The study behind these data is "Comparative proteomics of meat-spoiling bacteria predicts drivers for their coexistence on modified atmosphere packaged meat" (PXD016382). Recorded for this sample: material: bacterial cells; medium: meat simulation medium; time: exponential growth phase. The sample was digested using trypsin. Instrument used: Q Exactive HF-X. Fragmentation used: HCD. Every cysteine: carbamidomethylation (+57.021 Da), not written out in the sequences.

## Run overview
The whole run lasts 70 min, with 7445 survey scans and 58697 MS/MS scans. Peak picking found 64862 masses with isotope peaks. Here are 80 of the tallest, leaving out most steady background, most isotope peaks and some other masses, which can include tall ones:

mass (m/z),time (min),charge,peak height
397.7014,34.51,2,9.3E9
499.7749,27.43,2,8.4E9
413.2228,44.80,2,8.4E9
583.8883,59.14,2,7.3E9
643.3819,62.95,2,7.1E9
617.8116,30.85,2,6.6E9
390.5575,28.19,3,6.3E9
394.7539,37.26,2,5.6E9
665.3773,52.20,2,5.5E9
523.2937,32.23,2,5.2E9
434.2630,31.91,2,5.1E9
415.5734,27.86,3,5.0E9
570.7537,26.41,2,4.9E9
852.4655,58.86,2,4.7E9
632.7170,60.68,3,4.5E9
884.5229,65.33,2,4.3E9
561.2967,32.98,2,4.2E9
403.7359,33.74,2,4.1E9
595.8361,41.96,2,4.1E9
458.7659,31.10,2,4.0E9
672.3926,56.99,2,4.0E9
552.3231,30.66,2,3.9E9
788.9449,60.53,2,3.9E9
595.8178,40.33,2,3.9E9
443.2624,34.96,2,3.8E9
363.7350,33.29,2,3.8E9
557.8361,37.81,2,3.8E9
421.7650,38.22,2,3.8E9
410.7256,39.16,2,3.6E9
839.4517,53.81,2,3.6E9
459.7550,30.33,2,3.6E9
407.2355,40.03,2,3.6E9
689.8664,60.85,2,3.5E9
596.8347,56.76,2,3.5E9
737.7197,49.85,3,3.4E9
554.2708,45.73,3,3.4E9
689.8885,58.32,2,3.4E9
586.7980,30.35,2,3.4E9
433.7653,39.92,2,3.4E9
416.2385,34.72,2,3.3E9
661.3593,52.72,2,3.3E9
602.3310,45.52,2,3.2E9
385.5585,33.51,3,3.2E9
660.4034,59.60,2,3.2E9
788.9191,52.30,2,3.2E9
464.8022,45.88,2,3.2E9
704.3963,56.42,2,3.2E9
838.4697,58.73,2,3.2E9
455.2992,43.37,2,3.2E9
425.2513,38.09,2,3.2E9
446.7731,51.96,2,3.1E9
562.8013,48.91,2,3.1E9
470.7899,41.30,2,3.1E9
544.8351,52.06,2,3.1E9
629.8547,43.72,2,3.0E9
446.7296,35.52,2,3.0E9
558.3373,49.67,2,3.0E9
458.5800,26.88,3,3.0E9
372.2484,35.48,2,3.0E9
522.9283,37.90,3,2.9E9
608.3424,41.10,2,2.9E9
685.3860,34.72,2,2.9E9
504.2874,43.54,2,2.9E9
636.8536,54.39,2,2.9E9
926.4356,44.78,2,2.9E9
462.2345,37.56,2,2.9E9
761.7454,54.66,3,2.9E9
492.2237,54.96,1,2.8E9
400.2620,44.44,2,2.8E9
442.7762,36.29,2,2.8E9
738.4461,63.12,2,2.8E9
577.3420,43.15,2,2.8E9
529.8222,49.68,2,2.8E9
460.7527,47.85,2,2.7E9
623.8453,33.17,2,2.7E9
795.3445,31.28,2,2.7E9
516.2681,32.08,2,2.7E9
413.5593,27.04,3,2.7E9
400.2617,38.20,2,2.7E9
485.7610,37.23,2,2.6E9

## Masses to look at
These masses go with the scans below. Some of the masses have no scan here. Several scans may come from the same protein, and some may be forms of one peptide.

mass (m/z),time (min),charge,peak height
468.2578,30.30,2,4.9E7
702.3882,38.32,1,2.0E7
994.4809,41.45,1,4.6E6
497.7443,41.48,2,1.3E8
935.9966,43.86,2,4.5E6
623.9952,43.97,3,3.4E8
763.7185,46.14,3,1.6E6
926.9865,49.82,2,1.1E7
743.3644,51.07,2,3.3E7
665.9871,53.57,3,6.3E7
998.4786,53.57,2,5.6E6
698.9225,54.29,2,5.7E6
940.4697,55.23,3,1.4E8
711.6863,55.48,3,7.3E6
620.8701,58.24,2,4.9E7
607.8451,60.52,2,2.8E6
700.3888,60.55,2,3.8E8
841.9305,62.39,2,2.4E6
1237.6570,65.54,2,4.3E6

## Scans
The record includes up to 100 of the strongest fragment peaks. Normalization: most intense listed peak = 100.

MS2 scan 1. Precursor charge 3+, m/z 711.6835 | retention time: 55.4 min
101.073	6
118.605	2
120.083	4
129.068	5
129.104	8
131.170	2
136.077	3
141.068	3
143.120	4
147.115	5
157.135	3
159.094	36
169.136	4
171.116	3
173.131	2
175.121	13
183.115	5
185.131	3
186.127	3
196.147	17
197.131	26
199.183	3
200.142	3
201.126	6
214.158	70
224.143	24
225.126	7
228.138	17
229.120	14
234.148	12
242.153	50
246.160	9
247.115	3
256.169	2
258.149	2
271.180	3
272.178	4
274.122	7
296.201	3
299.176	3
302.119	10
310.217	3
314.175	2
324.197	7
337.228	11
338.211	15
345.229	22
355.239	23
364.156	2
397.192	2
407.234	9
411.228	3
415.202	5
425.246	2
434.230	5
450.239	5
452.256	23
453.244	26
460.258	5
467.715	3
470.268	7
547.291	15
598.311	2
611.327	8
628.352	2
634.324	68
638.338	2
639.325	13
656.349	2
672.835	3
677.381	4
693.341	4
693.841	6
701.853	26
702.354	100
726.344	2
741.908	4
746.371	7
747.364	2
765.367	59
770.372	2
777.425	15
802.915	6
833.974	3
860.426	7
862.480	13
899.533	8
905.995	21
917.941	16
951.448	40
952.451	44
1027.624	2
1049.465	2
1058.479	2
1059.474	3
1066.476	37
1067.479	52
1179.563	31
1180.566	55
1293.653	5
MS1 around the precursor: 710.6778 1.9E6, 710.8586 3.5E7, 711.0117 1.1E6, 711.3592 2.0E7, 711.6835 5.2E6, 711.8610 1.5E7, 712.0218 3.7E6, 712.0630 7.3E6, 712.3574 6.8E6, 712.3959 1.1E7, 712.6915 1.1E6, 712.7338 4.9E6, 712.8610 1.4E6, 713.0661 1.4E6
Fragment annotation:
147.115  y1
234.148  y2
434.230  y4
672.835  y11^2+
746.371  y12^2+
802.915  y13^2+
860.426  y14^2+
917.941  y15^2+
228.138  b3
299.176  b4
129.104  y1-H2O
258.149  y5-H2O^2+
200.142  a3
271.180  a4
120.083  immonium F
136.077  immonium Y
First choice: GGLADDLFTDRYEFVAESK
Est. probability: 0.90
From: PepSY domain-containing protein (BTBSAS_100026, A0A1D2L745)
Probable co-eluting peptide: QLLDWMSSDVAR, charge 2, m/z 710.86; its peaks: y1 175.121, b2 242.153, y2 246.160, y3 345.229, b3 355.239, y4 460.258, b4 470.268, y5 547.291, y6 634.324, b5 656.349, y7 765.367, y8 951.448, y9 1066.476, y10 1179.563

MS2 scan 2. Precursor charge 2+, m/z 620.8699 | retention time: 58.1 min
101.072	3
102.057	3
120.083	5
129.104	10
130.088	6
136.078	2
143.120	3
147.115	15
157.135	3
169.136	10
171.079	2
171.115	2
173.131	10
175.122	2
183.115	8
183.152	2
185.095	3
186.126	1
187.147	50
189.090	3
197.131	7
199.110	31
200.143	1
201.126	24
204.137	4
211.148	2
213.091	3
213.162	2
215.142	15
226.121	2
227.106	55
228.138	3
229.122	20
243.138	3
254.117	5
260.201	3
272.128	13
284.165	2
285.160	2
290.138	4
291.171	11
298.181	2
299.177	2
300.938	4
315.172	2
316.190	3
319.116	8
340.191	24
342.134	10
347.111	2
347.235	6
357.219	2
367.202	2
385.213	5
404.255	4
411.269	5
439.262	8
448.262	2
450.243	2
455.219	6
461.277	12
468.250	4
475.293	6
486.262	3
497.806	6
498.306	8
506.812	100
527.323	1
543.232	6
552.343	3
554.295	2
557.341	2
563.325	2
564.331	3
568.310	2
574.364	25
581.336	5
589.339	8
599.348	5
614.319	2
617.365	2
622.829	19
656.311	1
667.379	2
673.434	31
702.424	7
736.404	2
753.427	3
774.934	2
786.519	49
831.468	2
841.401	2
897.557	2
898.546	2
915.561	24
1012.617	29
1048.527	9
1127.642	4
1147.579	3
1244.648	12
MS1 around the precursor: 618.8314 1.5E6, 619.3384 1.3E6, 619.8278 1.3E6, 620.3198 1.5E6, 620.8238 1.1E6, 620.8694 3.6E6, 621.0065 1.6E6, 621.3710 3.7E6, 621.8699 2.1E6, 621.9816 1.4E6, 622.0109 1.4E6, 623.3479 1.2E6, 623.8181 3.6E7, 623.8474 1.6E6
Fragment annotation:
147.115  y1
260.201  y2
347.235  y3
461.277  y4
574.364  y5
673.434  y6
786.519  y7
915.561  y8
1012.617  y9
506.812  y9^2+
1127.642  y10
564.331  y10^2+
229.122  b2
455.219  b4
568.310  b5
667.379  b6
129.104  y1-H2O
130.088  y1-NH3
557.341  y5-NH3
897.557  y8-H2O
497.806  y9-H2O^2+
201.126  a2
298.181  a3
185.095  int. DP-CO
199.110  int. PE-CO
200.143  int. LN-CO
213.091  int. DP
213.162  int. LV
215.142  int. EL-CO
227.106  int. PE
228.138  int. LN
243.138  int. EL
315.172  int. LNS
340.191  int. PEL
342.134  int. DPE
439.262  int. PELV
552.343  int. PELVL
102.057  immonium E
First choice: IDPELVLNSLK
Est. probability: 0.99
From: PepSY domain-containing protein (BTBSAS_100026, A0A1D2L745)

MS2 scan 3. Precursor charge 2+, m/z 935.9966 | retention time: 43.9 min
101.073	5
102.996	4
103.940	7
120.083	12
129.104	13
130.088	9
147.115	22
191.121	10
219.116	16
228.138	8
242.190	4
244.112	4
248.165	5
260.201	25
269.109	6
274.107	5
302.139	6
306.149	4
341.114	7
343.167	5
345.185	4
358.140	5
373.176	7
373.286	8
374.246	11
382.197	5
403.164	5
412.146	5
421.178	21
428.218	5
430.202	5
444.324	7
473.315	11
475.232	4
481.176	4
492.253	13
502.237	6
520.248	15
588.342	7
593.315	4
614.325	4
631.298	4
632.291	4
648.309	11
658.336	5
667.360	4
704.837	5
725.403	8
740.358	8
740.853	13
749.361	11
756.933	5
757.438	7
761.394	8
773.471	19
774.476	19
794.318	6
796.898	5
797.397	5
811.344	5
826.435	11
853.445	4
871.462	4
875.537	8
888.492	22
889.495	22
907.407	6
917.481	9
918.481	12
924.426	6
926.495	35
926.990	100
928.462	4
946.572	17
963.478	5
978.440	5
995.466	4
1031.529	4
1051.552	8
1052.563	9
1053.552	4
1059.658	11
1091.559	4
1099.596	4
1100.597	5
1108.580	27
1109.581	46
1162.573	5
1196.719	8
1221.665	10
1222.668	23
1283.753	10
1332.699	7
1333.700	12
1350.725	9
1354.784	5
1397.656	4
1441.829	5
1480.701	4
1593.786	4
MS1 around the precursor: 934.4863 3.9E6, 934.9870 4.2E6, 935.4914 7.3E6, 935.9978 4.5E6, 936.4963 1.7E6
Fragment annotation:
147.115  y1
260.201  y2
373.286  y3
444.324  y4
774.476  y7
875.537  y8
946.572  y9
1059.658  y10
1196.719  y11
1283.753  y12
1354.784  y13
1441.829  y14
756.933  y15^2+
871.462  y17^2+
358.140  b3
811.344  b8
924.426  b9
995.466  b10
749.361  b15^2+
129.104  y1-H2O
130.088  y1-NH3
242.190  y2-H2O
341.114  b3-NH3
412.146  b4-NH3
794.318  b8-NH3
907.407  b9-NH3
978.440  b10-NH3
704.837  b14-H2O^2+
1480.701  b15-NH3
740.358  b15-H2O^2+
740.853  b15-NH3^2+
1593.786  b16-NH3
796.898  b16-H2O^2+
797.397  b16-NH3^2+
853.445  b17-H2O^2+
101.073  a1
926.495  prec-H2O^2+
926.990  prec-NH3^2+
274.107  int. DAS
757.438  y15^2+ isotope
First choice: QNDASASHLATTTQALLK picked at isotope +1
Est. probability: 0.99
From: Putative nucleotidase (HD domain protein) (BTBSAS_70080, A0A2X0RJJ1)

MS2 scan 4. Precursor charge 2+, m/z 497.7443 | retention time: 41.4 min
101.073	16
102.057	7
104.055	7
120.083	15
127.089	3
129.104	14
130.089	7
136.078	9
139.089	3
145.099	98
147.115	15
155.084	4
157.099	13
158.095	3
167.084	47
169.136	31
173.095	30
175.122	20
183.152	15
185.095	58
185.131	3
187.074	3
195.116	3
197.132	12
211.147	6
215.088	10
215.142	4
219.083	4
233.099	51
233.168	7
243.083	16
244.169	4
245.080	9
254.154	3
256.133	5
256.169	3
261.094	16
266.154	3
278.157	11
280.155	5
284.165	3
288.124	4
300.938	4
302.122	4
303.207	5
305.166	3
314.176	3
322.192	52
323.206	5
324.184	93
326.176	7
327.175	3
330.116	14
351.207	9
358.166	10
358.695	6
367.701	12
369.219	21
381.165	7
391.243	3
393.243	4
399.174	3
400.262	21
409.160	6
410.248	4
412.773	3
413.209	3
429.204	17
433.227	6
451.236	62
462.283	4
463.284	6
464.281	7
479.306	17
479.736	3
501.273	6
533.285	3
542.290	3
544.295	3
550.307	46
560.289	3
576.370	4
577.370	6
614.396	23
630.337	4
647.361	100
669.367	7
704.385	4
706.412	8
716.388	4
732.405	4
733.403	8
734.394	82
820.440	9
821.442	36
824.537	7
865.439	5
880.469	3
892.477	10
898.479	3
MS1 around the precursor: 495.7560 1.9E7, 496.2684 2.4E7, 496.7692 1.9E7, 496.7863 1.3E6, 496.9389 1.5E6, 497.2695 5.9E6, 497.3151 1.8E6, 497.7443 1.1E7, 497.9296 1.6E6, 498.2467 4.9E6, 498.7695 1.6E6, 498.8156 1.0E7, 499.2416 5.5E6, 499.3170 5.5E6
Fragment annotation:
175.122  y1
322.192  y2
451.236  y3
550.307  y4
647.361  y5
324.184  y5^2+
734.394  y6
367.701  y6^2+
865.439  y7
261.094  b2
158.095  y1-NH3
305.166  y2-NH3
433.227  y3-H2O
533.285  y4-NH3
630.337  y5-NH3
716.388  y6-H2O
358.695  y6-H2O^2+
243.083  b2-H2O
330.116  b3-H2O
102.057  a1
233.099  a2
157.099  int. SP-CO
167.084  int. SP-H2O
169.136  int. PV-CO
185.095  int. SP
197.132  int. PV
219.083  int. MS
266.154  int. SPV-H2O
284.165  int. SPV
326.176  int. PVE
413.209  int. SPVE
104.055  immonium M
120.083  immonium F
First choice: EMSPVEFR
Est. probability: 0.99
From: Isoleucine--tRNA ligase (ileS, A0A1D2JR27)

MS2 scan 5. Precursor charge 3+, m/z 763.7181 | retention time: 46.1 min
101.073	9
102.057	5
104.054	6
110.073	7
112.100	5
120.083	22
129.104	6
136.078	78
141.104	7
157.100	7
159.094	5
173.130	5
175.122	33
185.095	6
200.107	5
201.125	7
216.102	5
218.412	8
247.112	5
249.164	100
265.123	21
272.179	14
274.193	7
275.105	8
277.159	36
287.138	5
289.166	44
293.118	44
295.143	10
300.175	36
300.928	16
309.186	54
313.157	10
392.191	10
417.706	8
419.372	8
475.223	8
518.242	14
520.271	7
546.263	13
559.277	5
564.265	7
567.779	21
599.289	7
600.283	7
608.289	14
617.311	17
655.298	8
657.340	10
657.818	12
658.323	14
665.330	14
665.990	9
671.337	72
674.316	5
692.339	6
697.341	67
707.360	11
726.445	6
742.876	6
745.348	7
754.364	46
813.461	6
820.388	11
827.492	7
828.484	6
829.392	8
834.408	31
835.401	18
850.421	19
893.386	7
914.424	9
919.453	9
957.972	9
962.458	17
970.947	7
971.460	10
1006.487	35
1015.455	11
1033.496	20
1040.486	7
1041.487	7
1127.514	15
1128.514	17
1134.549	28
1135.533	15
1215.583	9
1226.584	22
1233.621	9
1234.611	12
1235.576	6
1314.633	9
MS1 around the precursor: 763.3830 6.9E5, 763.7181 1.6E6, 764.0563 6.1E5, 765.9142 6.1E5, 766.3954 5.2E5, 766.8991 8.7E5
Fragment annotation:
175.122  y1
600.283  y4
697.341  y5
834.408  y6
417.706  y6^2+
962.458  y7
1033.496  y8
1134.549  y9
567.779  y9^2+
1233.621  y10
617.311  y10^2+
754.364  y12-H2O^2+
392.191  int. EYV
101.073  immonium Q
102.057  immonium E
110.073  immonium H
120.083  immonium F
136.078  immonium Y
First choice: TFKGSELEYVTAQHPFYDR picked at isotope +1
Est. probability: 0.90
From: Isoleucine--tRNA ligase (ileS, A0A1D2JR27)

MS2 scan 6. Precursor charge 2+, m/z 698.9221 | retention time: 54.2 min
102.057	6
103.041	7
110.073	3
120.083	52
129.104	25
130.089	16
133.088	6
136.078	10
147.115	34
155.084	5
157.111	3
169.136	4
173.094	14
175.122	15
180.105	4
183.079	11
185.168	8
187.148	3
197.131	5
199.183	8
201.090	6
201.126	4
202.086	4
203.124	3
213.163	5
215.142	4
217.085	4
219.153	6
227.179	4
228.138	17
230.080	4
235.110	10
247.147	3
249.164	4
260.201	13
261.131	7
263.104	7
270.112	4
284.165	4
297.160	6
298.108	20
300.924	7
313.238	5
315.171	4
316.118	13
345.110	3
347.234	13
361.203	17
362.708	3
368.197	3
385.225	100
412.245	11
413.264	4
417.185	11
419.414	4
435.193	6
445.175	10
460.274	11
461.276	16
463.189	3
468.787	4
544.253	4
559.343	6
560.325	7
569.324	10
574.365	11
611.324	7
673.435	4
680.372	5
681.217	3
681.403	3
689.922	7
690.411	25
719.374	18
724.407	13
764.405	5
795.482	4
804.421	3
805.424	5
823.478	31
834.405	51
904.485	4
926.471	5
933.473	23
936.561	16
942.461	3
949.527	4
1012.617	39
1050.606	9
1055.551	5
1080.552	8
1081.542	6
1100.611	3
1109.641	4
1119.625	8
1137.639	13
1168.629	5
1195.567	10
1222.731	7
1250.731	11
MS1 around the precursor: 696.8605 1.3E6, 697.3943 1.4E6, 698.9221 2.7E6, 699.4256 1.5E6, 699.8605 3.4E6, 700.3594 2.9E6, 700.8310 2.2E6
Relative to scan 2, this peptide measures about 156.10 Da heavier. Recurring here: that scan's y1, y2, y3, y4, y5, y6 and y9. Shifted by that mass: that scan's b2 to 385.225 (b3 here), b4 to 611.324 (b5 here), b5 to 724.407 (b6 here), b6 to 823.478 (b7 here).
Fragment annotation:
147.115  y1
260.201  y2
347.234  y3
461.276  y4
574.365  y5
673.435  y6
1012.617  y9
385.225  b3
611.324  b5
724.407  b6
362.708  b6^2+
823.478  b7
412.245  b7^2+
936.561  b8
468.787  b8^2+
1050.606  b9
1137.639  b10
569.324  b10^2+
1250.731  b11
129.104  y1-H2O
130.089  y1-NH3
1109.641  y10-H2O
1222.731  y11-H2O
368.197  b3-NH3
460.274  b8-NH3^2+
1119.625  b10-H2O
560.325  b10-H2O^2+
795.482  a7
689.922  prec-H2O^2+
690.411  prec-NH3^2+
185.168  int. LV-CO
201.126  int. SL
202.086  int. NS
213.163  int. LV
228.138  int. LN
297.160  int. LNS-H2O
315.171  int. LNS
102.057  immonium E
First choice: RIDPELVLNSLK
Est. probability: 0.99
From: PepSY domain-containing protein (BTBSAS_100026, A0A1D2L745)

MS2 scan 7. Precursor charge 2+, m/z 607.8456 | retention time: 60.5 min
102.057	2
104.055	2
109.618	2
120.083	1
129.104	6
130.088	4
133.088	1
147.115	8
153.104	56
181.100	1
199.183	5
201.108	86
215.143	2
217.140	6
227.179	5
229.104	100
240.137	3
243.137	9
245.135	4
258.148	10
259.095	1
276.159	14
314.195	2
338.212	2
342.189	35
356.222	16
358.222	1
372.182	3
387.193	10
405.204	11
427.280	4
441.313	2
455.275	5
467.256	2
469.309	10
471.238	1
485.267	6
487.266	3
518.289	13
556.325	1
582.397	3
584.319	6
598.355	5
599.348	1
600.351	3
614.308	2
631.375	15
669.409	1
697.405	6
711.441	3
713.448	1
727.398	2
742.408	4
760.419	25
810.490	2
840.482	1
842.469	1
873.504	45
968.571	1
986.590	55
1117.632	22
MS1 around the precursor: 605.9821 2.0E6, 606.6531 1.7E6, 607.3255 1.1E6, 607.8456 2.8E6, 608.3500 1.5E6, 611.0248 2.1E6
Fragment annotation:
147.115  y1
276.159  y2
405.204  y3
518.289  y4
631.375  y5
760.419  y6
873.504  y7
986.590  y8
1117.632  y9
229.104  b2
342.189  b3
455.275  b4
584.319  b5
697.405  b6
810.490  b7
129.104  y1-H2O
130.088  y1-NH3
258.148  y2-H2O
387.193  y3-H2O
742.408  y6-H2O
968.571  y8-H2O
201.108  a2
314.195  a3
427.280  a4
556.325  a5
669.409  a6
199.183  int. II-CO
215.143  int. IE-CO
217.140  int. MI-CO
227.179  int. II
243.137  int. IE
245.135  int. MI
259.095  int. EE
338.212  int. IIE-H2O
356.222  int. IIE
358.222  int. MII
372.182  int. LEE
469.309  int. IIEL
485.267  int. ELLE
487.266  int. MIIE
102.057  immonium E
104.055  immonium M
First choice: PMIIELLEEK
Est. probability: 0.99
From: Isoleucine--tRNA ligase (ileS, A0A1D2JR27)

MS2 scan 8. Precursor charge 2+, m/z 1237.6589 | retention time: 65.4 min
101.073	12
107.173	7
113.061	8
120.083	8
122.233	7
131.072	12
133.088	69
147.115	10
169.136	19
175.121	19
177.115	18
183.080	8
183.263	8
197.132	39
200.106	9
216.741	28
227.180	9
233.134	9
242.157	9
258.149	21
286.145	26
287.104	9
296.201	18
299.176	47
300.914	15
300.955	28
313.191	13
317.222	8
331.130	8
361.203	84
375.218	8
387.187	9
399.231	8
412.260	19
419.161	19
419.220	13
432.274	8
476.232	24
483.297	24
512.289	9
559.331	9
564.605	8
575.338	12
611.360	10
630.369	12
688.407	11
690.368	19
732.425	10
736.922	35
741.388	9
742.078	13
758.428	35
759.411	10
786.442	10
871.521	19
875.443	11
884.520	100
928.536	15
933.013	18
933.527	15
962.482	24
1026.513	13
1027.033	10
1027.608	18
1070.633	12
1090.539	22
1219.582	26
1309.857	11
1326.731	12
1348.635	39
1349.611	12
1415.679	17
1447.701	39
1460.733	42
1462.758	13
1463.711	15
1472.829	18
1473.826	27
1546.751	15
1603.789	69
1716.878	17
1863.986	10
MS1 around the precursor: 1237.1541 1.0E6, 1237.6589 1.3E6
Fragment annotation:
175.121  y1
361.203  y2
476.232  y3
690.368  y5
875.443  y7
962.482  y8
1090.539  y9
1219.582  y10
1348.635  y11
1447.701  y12
1603.789  y14
1716.878  y15
299.176  b3
412.260  b4
483.297  b5
611.360  b6
758.428  b7
871.521  b8
928.536  b9
1027.608  b10
313.191  int. AQI
101.073  immonium Q
120.083  immonium F
First choice: VAQIAQFLGVVEEQSGQTIDWR
Est. probability: 0.99
From: Putative nucleotidase (HD domain protein) (BTBSAS_70080, A0A2X0RJJ1)

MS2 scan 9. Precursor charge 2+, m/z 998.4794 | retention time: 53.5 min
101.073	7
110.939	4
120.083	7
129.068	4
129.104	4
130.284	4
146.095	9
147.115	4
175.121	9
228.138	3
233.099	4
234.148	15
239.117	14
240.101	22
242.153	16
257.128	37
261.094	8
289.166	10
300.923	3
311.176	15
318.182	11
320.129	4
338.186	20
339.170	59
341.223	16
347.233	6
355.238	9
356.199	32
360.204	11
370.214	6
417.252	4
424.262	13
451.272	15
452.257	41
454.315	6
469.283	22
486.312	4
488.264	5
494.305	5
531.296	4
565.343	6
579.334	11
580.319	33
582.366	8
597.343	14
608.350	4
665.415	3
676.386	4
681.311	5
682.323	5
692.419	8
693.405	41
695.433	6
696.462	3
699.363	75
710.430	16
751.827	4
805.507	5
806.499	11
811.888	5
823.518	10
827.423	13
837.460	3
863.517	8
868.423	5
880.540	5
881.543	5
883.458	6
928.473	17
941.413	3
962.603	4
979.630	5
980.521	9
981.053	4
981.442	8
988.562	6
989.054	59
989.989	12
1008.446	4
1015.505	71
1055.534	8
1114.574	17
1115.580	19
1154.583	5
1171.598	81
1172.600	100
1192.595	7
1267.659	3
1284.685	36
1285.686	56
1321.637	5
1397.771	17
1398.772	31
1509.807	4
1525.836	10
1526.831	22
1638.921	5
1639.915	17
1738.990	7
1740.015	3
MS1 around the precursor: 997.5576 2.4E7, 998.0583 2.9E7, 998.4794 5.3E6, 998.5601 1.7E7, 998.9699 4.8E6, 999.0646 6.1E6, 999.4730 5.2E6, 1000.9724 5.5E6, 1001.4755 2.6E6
Fragment annotation:
147.115  y1
234.148  y2
347.233  y3
494.305  y4
608.350  y5
837.460  y7
1055.534  y9
1192.595  y10
1321.637  y11
811.888  y14^2+
261.094  b2
941.413  b8
751.827  b13^2+
129.104  y1-H2O
233.099  a2
101.073  immonium Q
120.083  immonium F
First choice: EMLSDVEHSMTQNFISK
Est. probability: 0.90
From: Putative nucleotidase (HD domain protein) (BTBSAS_70080, A0A2X0RJJ1)
Probable co-eluting peptide: QQVLQLLGVSTQPNQANR, charge 2, m/z 997.56; its peaks: y1 175.121, b2 257.128, y2 289.166, b3 356.199, y3 360.204, b4 469.283, y4 488.264, b5 597.343, y6 699.363, b6 710.430, b7 823.518, y7 827.423, b8 880.540, y8 928.473, y9 1015.505, y10 1114.574, y11 1171.598, y12 1284.685, y13 1397.771, y14 1525.836, y15 1638.921

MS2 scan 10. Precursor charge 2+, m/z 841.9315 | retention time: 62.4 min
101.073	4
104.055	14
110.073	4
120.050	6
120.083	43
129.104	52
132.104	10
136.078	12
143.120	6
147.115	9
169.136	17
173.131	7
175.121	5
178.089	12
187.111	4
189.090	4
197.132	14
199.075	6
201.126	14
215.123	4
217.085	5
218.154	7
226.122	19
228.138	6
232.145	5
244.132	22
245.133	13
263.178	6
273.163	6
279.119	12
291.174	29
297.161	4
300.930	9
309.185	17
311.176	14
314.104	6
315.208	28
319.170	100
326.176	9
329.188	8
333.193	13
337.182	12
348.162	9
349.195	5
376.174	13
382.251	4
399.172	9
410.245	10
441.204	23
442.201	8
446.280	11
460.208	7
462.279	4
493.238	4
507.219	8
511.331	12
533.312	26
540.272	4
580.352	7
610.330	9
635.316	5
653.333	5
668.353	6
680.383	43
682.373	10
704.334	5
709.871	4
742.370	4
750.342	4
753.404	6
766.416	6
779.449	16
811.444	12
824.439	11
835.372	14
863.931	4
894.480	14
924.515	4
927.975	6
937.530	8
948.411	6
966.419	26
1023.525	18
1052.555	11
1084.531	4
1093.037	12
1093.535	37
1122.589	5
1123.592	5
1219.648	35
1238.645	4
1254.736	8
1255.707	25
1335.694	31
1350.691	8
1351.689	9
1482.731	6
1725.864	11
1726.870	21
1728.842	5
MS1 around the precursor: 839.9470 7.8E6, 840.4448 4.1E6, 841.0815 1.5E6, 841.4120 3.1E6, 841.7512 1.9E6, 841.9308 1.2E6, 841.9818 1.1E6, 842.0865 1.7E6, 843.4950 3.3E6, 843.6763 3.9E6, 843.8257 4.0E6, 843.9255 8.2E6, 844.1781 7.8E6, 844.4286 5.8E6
Fragment annotation:
147.115  y1
218.154  y2
349.195  y3
462.279  y4
682.373  y6
753.404  y7
824.439  y8
937.530  y9
1052.555  y10
1238.645  y11
1335.694  y12
668.353  y12^2+
1482.731  y13
201.126  b2
348.162  b3
129.104  y1-H2O
173.131  a2
104.055  immonium M
136.078  immonium Y
First choice: SLM[Oxidation]PWDIAAGYIMAK
Est. probability: 0.90
From: Inositol monophosphatase (CNY62_02310, A0A1D2K4R8)

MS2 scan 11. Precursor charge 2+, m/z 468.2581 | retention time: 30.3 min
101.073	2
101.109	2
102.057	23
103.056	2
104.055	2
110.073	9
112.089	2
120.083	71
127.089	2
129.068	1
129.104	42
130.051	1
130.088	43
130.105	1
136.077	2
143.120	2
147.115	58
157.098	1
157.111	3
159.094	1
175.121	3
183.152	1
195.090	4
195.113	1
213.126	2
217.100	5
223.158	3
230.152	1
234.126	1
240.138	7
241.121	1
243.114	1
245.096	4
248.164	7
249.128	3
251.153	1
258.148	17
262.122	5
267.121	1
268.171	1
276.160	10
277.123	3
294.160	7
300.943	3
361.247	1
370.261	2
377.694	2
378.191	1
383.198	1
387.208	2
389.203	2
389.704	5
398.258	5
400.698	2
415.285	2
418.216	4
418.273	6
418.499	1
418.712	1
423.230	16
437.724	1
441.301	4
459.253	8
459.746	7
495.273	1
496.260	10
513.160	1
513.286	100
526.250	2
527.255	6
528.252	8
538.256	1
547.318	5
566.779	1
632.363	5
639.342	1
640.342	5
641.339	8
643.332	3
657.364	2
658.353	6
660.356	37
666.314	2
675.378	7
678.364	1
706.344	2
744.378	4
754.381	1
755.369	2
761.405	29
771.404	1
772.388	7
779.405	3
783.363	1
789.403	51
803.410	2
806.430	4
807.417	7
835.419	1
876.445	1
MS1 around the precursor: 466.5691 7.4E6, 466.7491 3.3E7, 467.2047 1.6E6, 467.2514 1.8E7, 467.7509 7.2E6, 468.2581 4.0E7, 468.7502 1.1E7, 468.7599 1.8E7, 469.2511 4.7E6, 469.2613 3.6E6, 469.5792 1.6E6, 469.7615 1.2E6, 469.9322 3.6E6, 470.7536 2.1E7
Fragment annotation:
147.115  y1
276.160  y2
423.230  y3
538.256  y4
666.314  y6
779.405  y7
398.258  b4
513.286  b5
660.356  b6
789.403  b7
129.104  y1-H2O
130.088  y1-NH3
258.148  y2-H2O
495.273  b5-H2O
496.260  b5-NH3
643.332  b6-NH3
370.261  a4
632.363  a6
761.405  a7
459.253  prec-H2O^2+
459.746  prec-NH3^2+
101.073  int. GA-CO
129.068  int. GA
249.128  int. FE-CO
277.123  int. FE
101.109  immonium K
102.057  immonium E
112.089  immonium R-NH3
120.083  immonium F
First choice: RLGADFEK
Est. probability: 0.99
From: Uncharacterized protein (BTBSAS_30072, A0A1D2K4H5)
Probable co-eluting peptide: FNQEGLTK, charge 2, m/z 468.75; its peaks: y2 248.164, b2 262.122, y3 361.247, y4 418.273, y5 547.318, y6 675.378

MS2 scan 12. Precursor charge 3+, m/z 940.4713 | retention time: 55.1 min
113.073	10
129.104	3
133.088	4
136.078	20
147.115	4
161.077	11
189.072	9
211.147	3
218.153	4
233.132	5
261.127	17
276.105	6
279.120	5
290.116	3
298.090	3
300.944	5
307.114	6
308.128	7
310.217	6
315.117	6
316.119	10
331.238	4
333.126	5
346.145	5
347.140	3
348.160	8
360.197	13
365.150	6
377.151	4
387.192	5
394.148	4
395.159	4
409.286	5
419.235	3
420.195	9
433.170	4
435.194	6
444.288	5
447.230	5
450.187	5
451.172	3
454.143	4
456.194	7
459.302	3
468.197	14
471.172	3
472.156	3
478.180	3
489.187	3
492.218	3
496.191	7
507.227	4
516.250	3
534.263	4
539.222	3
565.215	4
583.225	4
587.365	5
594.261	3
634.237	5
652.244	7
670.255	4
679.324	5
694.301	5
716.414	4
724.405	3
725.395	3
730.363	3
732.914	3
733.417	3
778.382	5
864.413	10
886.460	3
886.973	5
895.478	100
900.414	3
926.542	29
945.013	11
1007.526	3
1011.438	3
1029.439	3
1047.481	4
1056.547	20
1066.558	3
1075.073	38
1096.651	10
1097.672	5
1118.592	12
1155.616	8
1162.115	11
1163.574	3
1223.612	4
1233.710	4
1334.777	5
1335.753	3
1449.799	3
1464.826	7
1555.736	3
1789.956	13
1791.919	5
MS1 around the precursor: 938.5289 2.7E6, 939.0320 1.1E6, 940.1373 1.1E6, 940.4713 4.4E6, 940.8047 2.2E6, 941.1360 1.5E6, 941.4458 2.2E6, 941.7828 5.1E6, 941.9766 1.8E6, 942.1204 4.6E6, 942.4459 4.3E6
Fragment annotation:
147.115  y1
218.153  y2
331.238  y3
459.302  y4
587.365  y5
926.542  y8
1096.651  y10
1233.710  y11
1334.777  y12
1449.799  y13
725.395  y13^2+
1789.956  y16
895.478  y16^2+
945.013  y17^2+
1075.073  y19^2+
1118.592  y20^2+
1162.115  y21^2+
189.072  b2
276.105  b3
333.126  b4
496.191  b5
583.225  b6
670.255  b7
1029.439  b10
129.104  y1-H2O
886.973  y16-NH3^2+
1066.558  y19-NH3^2+
315.117  b4-H2O
478.180  b5-H2O
565.215  b6-H2O
652.244  b7-H2O
1011.438  b10-H2O
161.077  a2
468.197  a5
211.147  int. LP
233.132  int. PY-CO
261.127  int. PY
290.116  int. SGY-H2O
308.128  int. SGY
348.160  int. SPY
360.197  int. PYV
395.159  int. SGYS
435.194  int. YSSP
447.230  int. SPYV
456.194  int. PGWD
694.301  int. PGWDTH
136.078  immonium Y
First choice: GMSGYSSPYVPGWDTHGLPIEQQLAK picked at isotope +1
Est. probability: 0.99
From: Isoleucine--tRNA ligase (ileS, A0A1D2JR27)

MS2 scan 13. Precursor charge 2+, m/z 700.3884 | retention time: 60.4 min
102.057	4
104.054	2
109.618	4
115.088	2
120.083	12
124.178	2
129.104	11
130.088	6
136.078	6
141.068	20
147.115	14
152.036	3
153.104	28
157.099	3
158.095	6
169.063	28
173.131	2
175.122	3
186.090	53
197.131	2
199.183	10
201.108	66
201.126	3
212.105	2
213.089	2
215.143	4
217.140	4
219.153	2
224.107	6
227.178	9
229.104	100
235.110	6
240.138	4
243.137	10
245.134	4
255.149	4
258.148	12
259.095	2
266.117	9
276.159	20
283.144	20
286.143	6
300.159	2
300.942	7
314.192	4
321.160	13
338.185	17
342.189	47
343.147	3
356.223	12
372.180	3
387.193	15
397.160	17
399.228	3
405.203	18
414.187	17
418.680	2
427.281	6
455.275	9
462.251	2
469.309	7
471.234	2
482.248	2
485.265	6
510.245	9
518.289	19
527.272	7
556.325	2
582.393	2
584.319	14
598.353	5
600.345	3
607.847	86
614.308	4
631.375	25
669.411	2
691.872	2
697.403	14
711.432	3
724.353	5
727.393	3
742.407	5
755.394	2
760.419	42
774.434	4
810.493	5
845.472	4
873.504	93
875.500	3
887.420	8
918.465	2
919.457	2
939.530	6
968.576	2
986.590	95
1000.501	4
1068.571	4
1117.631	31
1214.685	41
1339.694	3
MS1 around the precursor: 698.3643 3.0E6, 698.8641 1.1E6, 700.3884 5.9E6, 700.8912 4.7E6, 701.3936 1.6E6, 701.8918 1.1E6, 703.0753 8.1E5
Compared with scan 7, this peptide measures about 185.09 Da heavier. The two peak together, so the shorter may have broken off the longer in the ion source. Shared peaks include that scan's y2, y3, y4, y5, y6, y7, y8 and y9. Shifted by that mass: that scan's b2 to 414.187 (b4 here), b3 to 527.272 (b5 here).
Fragment annotation:
147.115  y1
276.159  y2
405.203  y3
518.289  y4
631.375  y5
760.419  y6
873.504  y7
986.590  y8
1117.631  y9
1214.685  y10
607.847  y10^2+
186.090  b2
283.144  b3
414.187  b4
527.272  b5
129.104  y1-H2O
130.088  y1-NH3
258.148  y2-H2O
387.193  y3-H2O
742.407  y6-H2O
968.576  y8-H2O
169.063  b2-NH3
266.117  b3-NH3
397.160  b4-NH3
510.245  b5-NH3
158.095  a2
255.149  a3
691.872  prec-NH3^2+
199.183  int. II-CO
201.108  int. PM-CO
212.105  int. NP
215.143  int. IE-CO
217.140  int. MI-CO
227.178  int. II
229.104  int. PM
243.137  int. IE
245.134  int. MI
259.095  int. EE
342.189  int. PMI
343.147  int. NPM
356.223  int. IIE
372.180  int. LEE
455.275  int. PMII
469.309  int. IIEL
485.265  int. ELLE
584.319  int. PMIIE
697.403  int. PMIIEL
102.057  immonium E
104.054  immonium M
First choice: ANPMIIELLEEK
Est. probability: 0.99
From: Isoleucine--tRNA ligase (ileS, A0A1D2JR27)

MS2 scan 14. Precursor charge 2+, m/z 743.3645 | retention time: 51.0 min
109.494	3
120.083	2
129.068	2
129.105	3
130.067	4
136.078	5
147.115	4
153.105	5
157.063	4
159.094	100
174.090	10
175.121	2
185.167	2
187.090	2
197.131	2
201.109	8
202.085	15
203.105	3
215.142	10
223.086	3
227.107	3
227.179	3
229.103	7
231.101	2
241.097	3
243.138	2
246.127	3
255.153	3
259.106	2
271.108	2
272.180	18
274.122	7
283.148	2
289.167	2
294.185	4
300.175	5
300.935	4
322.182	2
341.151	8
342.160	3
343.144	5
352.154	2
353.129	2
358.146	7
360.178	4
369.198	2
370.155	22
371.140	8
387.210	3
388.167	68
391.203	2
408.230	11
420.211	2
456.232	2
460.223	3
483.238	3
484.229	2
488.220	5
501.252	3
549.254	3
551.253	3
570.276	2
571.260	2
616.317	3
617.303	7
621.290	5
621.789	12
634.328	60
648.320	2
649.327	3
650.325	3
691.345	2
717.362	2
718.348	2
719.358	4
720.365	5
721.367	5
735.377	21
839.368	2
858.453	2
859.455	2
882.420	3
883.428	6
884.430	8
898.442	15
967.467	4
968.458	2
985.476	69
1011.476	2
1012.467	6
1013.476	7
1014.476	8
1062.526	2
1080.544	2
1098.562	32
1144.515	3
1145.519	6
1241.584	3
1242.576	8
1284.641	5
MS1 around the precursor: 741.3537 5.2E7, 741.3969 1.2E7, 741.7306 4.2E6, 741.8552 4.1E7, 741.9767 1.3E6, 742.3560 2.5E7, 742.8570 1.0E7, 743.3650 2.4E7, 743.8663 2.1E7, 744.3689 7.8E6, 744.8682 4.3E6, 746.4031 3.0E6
Fragment annotation:
147.115  y1
294.185  y2
408.230  y3
634.328  y5
735.377  y6
898.442  y7
985.476  y8
1098.562  y9
1284.641  y10
202.085  b2
388.167  b3
501.252  b4
129.105  y1-H2O
391.203  y3-NH3
616.317  y5-H2O
617.303  y5-NH3
717.362  y6-H2O
718.348  y6-NH3
967.467  y8-H2O
968.458  y8-NH3
1080.544  y9-H2O
370.155  b3-H2O
371.140  b3-NH3
483.238  b4-H2O
484.229  b4-NH3
570.276  b5-H2O
571.260  b5-NH3
174.090  a2
227.107  int. PE
246.127  int. SW-CO
272.180  int. WI-CO
274.122  int. SW
300.175  int. WI
341.151  int. PEN
352.154  int. SYT
369.198  int. SWI-H2O
387.210  int. SWI
488.220  int. PENF
120.083  immonium F
136.078  immonium Y
159.094  immonium W
First choice: NSWISYTPENFK
Est. probability: 0.99
From: PepSY domain-containing protein (BTBSAS_100026, A0A1D2L745)

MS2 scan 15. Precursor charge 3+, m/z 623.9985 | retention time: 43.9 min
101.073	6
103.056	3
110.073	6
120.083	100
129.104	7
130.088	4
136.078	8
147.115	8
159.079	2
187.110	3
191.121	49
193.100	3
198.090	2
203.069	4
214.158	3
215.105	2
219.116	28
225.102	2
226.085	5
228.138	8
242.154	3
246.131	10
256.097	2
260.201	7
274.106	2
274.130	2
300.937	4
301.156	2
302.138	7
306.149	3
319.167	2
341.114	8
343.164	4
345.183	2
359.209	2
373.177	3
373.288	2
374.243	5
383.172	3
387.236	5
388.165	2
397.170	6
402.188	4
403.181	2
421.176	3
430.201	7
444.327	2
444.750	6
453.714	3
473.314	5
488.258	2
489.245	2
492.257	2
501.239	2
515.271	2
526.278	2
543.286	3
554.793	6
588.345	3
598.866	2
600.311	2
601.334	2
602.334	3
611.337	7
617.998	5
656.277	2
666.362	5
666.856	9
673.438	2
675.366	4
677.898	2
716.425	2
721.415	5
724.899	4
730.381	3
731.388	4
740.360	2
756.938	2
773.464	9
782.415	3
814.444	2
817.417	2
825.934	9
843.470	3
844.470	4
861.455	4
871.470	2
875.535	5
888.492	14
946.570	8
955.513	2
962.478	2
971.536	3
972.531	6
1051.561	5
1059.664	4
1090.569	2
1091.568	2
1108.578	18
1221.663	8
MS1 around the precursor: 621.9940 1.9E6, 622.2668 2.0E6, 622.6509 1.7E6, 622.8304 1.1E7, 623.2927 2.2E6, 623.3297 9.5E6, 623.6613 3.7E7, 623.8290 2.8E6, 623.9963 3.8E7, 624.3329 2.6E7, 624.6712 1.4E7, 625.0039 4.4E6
Fragment annotation:
147.115  y1
260.201  y2
373.288  y3
444.327  y4
673.438  y6
875.535  y8
946.570  y9
1059.664  y10
598.866  y11^2+
677.898  y13^2+
721.415  y14^2+
756.938  y15^2+
814.444  y16^2+
871.470  y17^2+
129.104  y1-H2O
130.088  y1-NH3
225.102  b2-H2O
226.085  b2-NH3
341.114  b3-NH3
656.277  b7-H2O
397.170  b8-H2O^2+
453.714  b9-H2O^2+
740.360  b15-H2O^2+
101.073  a1
617.998  prec-H2O^3+
110.073  immonium H
First choice: QNDASASHLATTTQALLK
Est. probability: 0.90
From: Putative nucleotidase (HD domain protein) (BTBSAS_70080, A0A2X0RJJ1)
Probable co-eluting peptide: CIQIEIEPSR, charge 2, m/z 622.83; its peaks: y3 359.209, b3 402.188, b4 515.271, y6 730.381, y7 843.470, y8 971.536

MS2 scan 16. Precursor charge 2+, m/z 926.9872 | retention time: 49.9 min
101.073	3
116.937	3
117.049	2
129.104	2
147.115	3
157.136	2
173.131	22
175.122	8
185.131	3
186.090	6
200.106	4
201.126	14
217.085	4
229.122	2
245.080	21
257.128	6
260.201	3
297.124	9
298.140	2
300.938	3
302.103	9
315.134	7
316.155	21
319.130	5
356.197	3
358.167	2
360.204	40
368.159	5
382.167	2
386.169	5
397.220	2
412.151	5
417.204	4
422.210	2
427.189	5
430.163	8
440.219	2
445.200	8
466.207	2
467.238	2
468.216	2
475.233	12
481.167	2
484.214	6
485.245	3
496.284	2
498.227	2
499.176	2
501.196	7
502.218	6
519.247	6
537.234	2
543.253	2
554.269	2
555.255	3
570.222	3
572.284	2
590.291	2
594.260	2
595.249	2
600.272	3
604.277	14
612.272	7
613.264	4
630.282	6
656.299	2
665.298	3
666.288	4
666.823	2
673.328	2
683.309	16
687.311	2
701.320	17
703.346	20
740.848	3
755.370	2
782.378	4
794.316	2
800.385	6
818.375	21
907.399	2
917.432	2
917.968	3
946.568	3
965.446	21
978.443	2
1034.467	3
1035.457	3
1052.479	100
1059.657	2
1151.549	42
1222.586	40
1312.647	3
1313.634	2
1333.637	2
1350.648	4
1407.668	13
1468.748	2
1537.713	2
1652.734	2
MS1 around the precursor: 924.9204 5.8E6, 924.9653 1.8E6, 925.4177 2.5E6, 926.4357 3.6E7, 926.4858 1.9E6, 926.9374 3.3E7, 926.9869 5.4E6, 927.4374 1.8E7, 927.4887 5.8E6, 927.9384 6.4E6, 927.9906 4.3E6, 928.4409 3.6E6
Compared with scan 15, this peptide measures about 17.01 Da lighter. Recurring here: that scan's y1, y2, y9 and y10.
Fragment annotation:
147.115  y1
260.201  y2
946.568  y9
1059.657  y10
412.151  b4
499.176  b5
570.222  b6
794.316  b8
907.399  b9
978.443  b10
740.848  b15^2+
129.104  y1-H2O
481.167  b5-H2O
445.200  b9-H2O^2+
917.968  prec-H2O^2+
101.073  immonium Q
First choice: [Gln->pyro-Glu]-QNDASASHLATTTQALLK
Est. probability: 0.90
From: Putative nucleotidase (HD domain protein) (BTBSAS_70080, A0A2X0RJJ1)
Probable co-eluting peptide: SLDEGQAVSFDVEDGQR, charge 2, m/z 926.43; its peaks: y1 175.122, b2 201.126, b3 316.155, y3 360.204, y4 475.233, b5 502.218, y5 604.277, b6 630.282, b7 701.320, y6 703.346, b8 800.385, y7 818.375, y8 965.446, y9 1052.479, y10 1151.549, y11 1222.586, y12 1350.648, y13 1407.668

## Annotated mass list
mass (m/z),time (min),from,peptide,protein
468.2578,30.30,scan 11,RLGADFEK,Uncharacterized protein (A0A1D2K4H5)
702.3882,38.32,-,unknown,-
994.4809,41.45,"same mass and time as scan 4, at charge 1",EMSPVEFR,ileS
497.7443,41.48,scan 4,EMSPVEFR,ileS
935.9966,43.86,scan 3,QNDASASHLATTTQALLK picked at isotope +1,Putative nucleotidase (HD domain protein) (A0A2X0RJJ1)
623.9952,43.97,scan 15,QNDASASHLATTTQALLK,Putative nucleotidase (HD domain protein) (A0A2X0RJJ1)
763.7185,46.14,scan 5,TFKGSELEYVTAQHPFYDR picked at isotope +1,ileS
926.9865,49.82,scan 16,[Gln->pyro-Glu]-QNDASASHLATTTQALLK,Putative nucleotidase (HD domain protein) (A0A2X0RJJ1)
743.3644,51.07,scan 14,NSWISYTPENFK,PepSY domain-containing protein (A0A1D2L745)
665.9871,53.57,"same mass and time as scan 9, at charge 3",EMLSDVEHSMTQNFISK,Putative nucleotidase (HD domain protein) (A0A2X0RJJ1)
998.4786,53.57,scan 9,EMLSDVEHSMTQNFISK,Putative nucleotidase (HD domain protein) (A0A2X0RJJ1)
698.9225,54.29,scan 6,RIDPELVLNSLK,PepSY domain-containing protein (A0A1D2L745)
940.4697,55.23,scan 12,GMSGYSSPYVPGWDTHGLPIEQQLAK picked at isotope +1,ileS
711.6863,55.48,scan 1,GGLADDLFTDRYEFVAESK,PepSY domain-containing protein (A0A1D2L745)
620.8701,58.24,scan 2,IDPELVLNSLK,PepSY domain-containing protein (A0A1D2L745)
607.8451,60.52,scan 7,PMIIELLEEK,ileS
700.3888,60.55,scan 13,ANPMIIELLEEK,ileS
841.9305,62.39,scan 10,SLM[Oxidation]PWDIAAGYIMAK,Inositol monophosphatase (A0A1D2K4R8)
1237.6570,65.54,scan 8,VAQIAQFLGVVEEQSGQTIDWR,Putative nucleotidase (HD domain protein) (A0A2X0RJJ1)

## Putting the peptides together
- Scans 1, 2, 6 and 14: 4 peptides of PepSY domain-containing protein (BTBSAS_100026, A0A1D2L745). These scans cover residues 37-48, 59-70 and 81-99 of its 110 residues.
- Scans 3, 8, 9, 15 and 16: 3 peptides of Putative nucleotidase (HD domain protein) (BTBSAS_70080, A0A2X0RJJ1). These scans cover residues 37-58, 90-106 and 192-209 of its 214 residues.
- Scans 4, 5, 7, 12 and 13: 5 peptides of Isoleucine--tRNA ligase (ileS, A0A1D2JR27). These scans cover residues 82-107, 114-121, 285-303 and 368-379 of its 926 residues.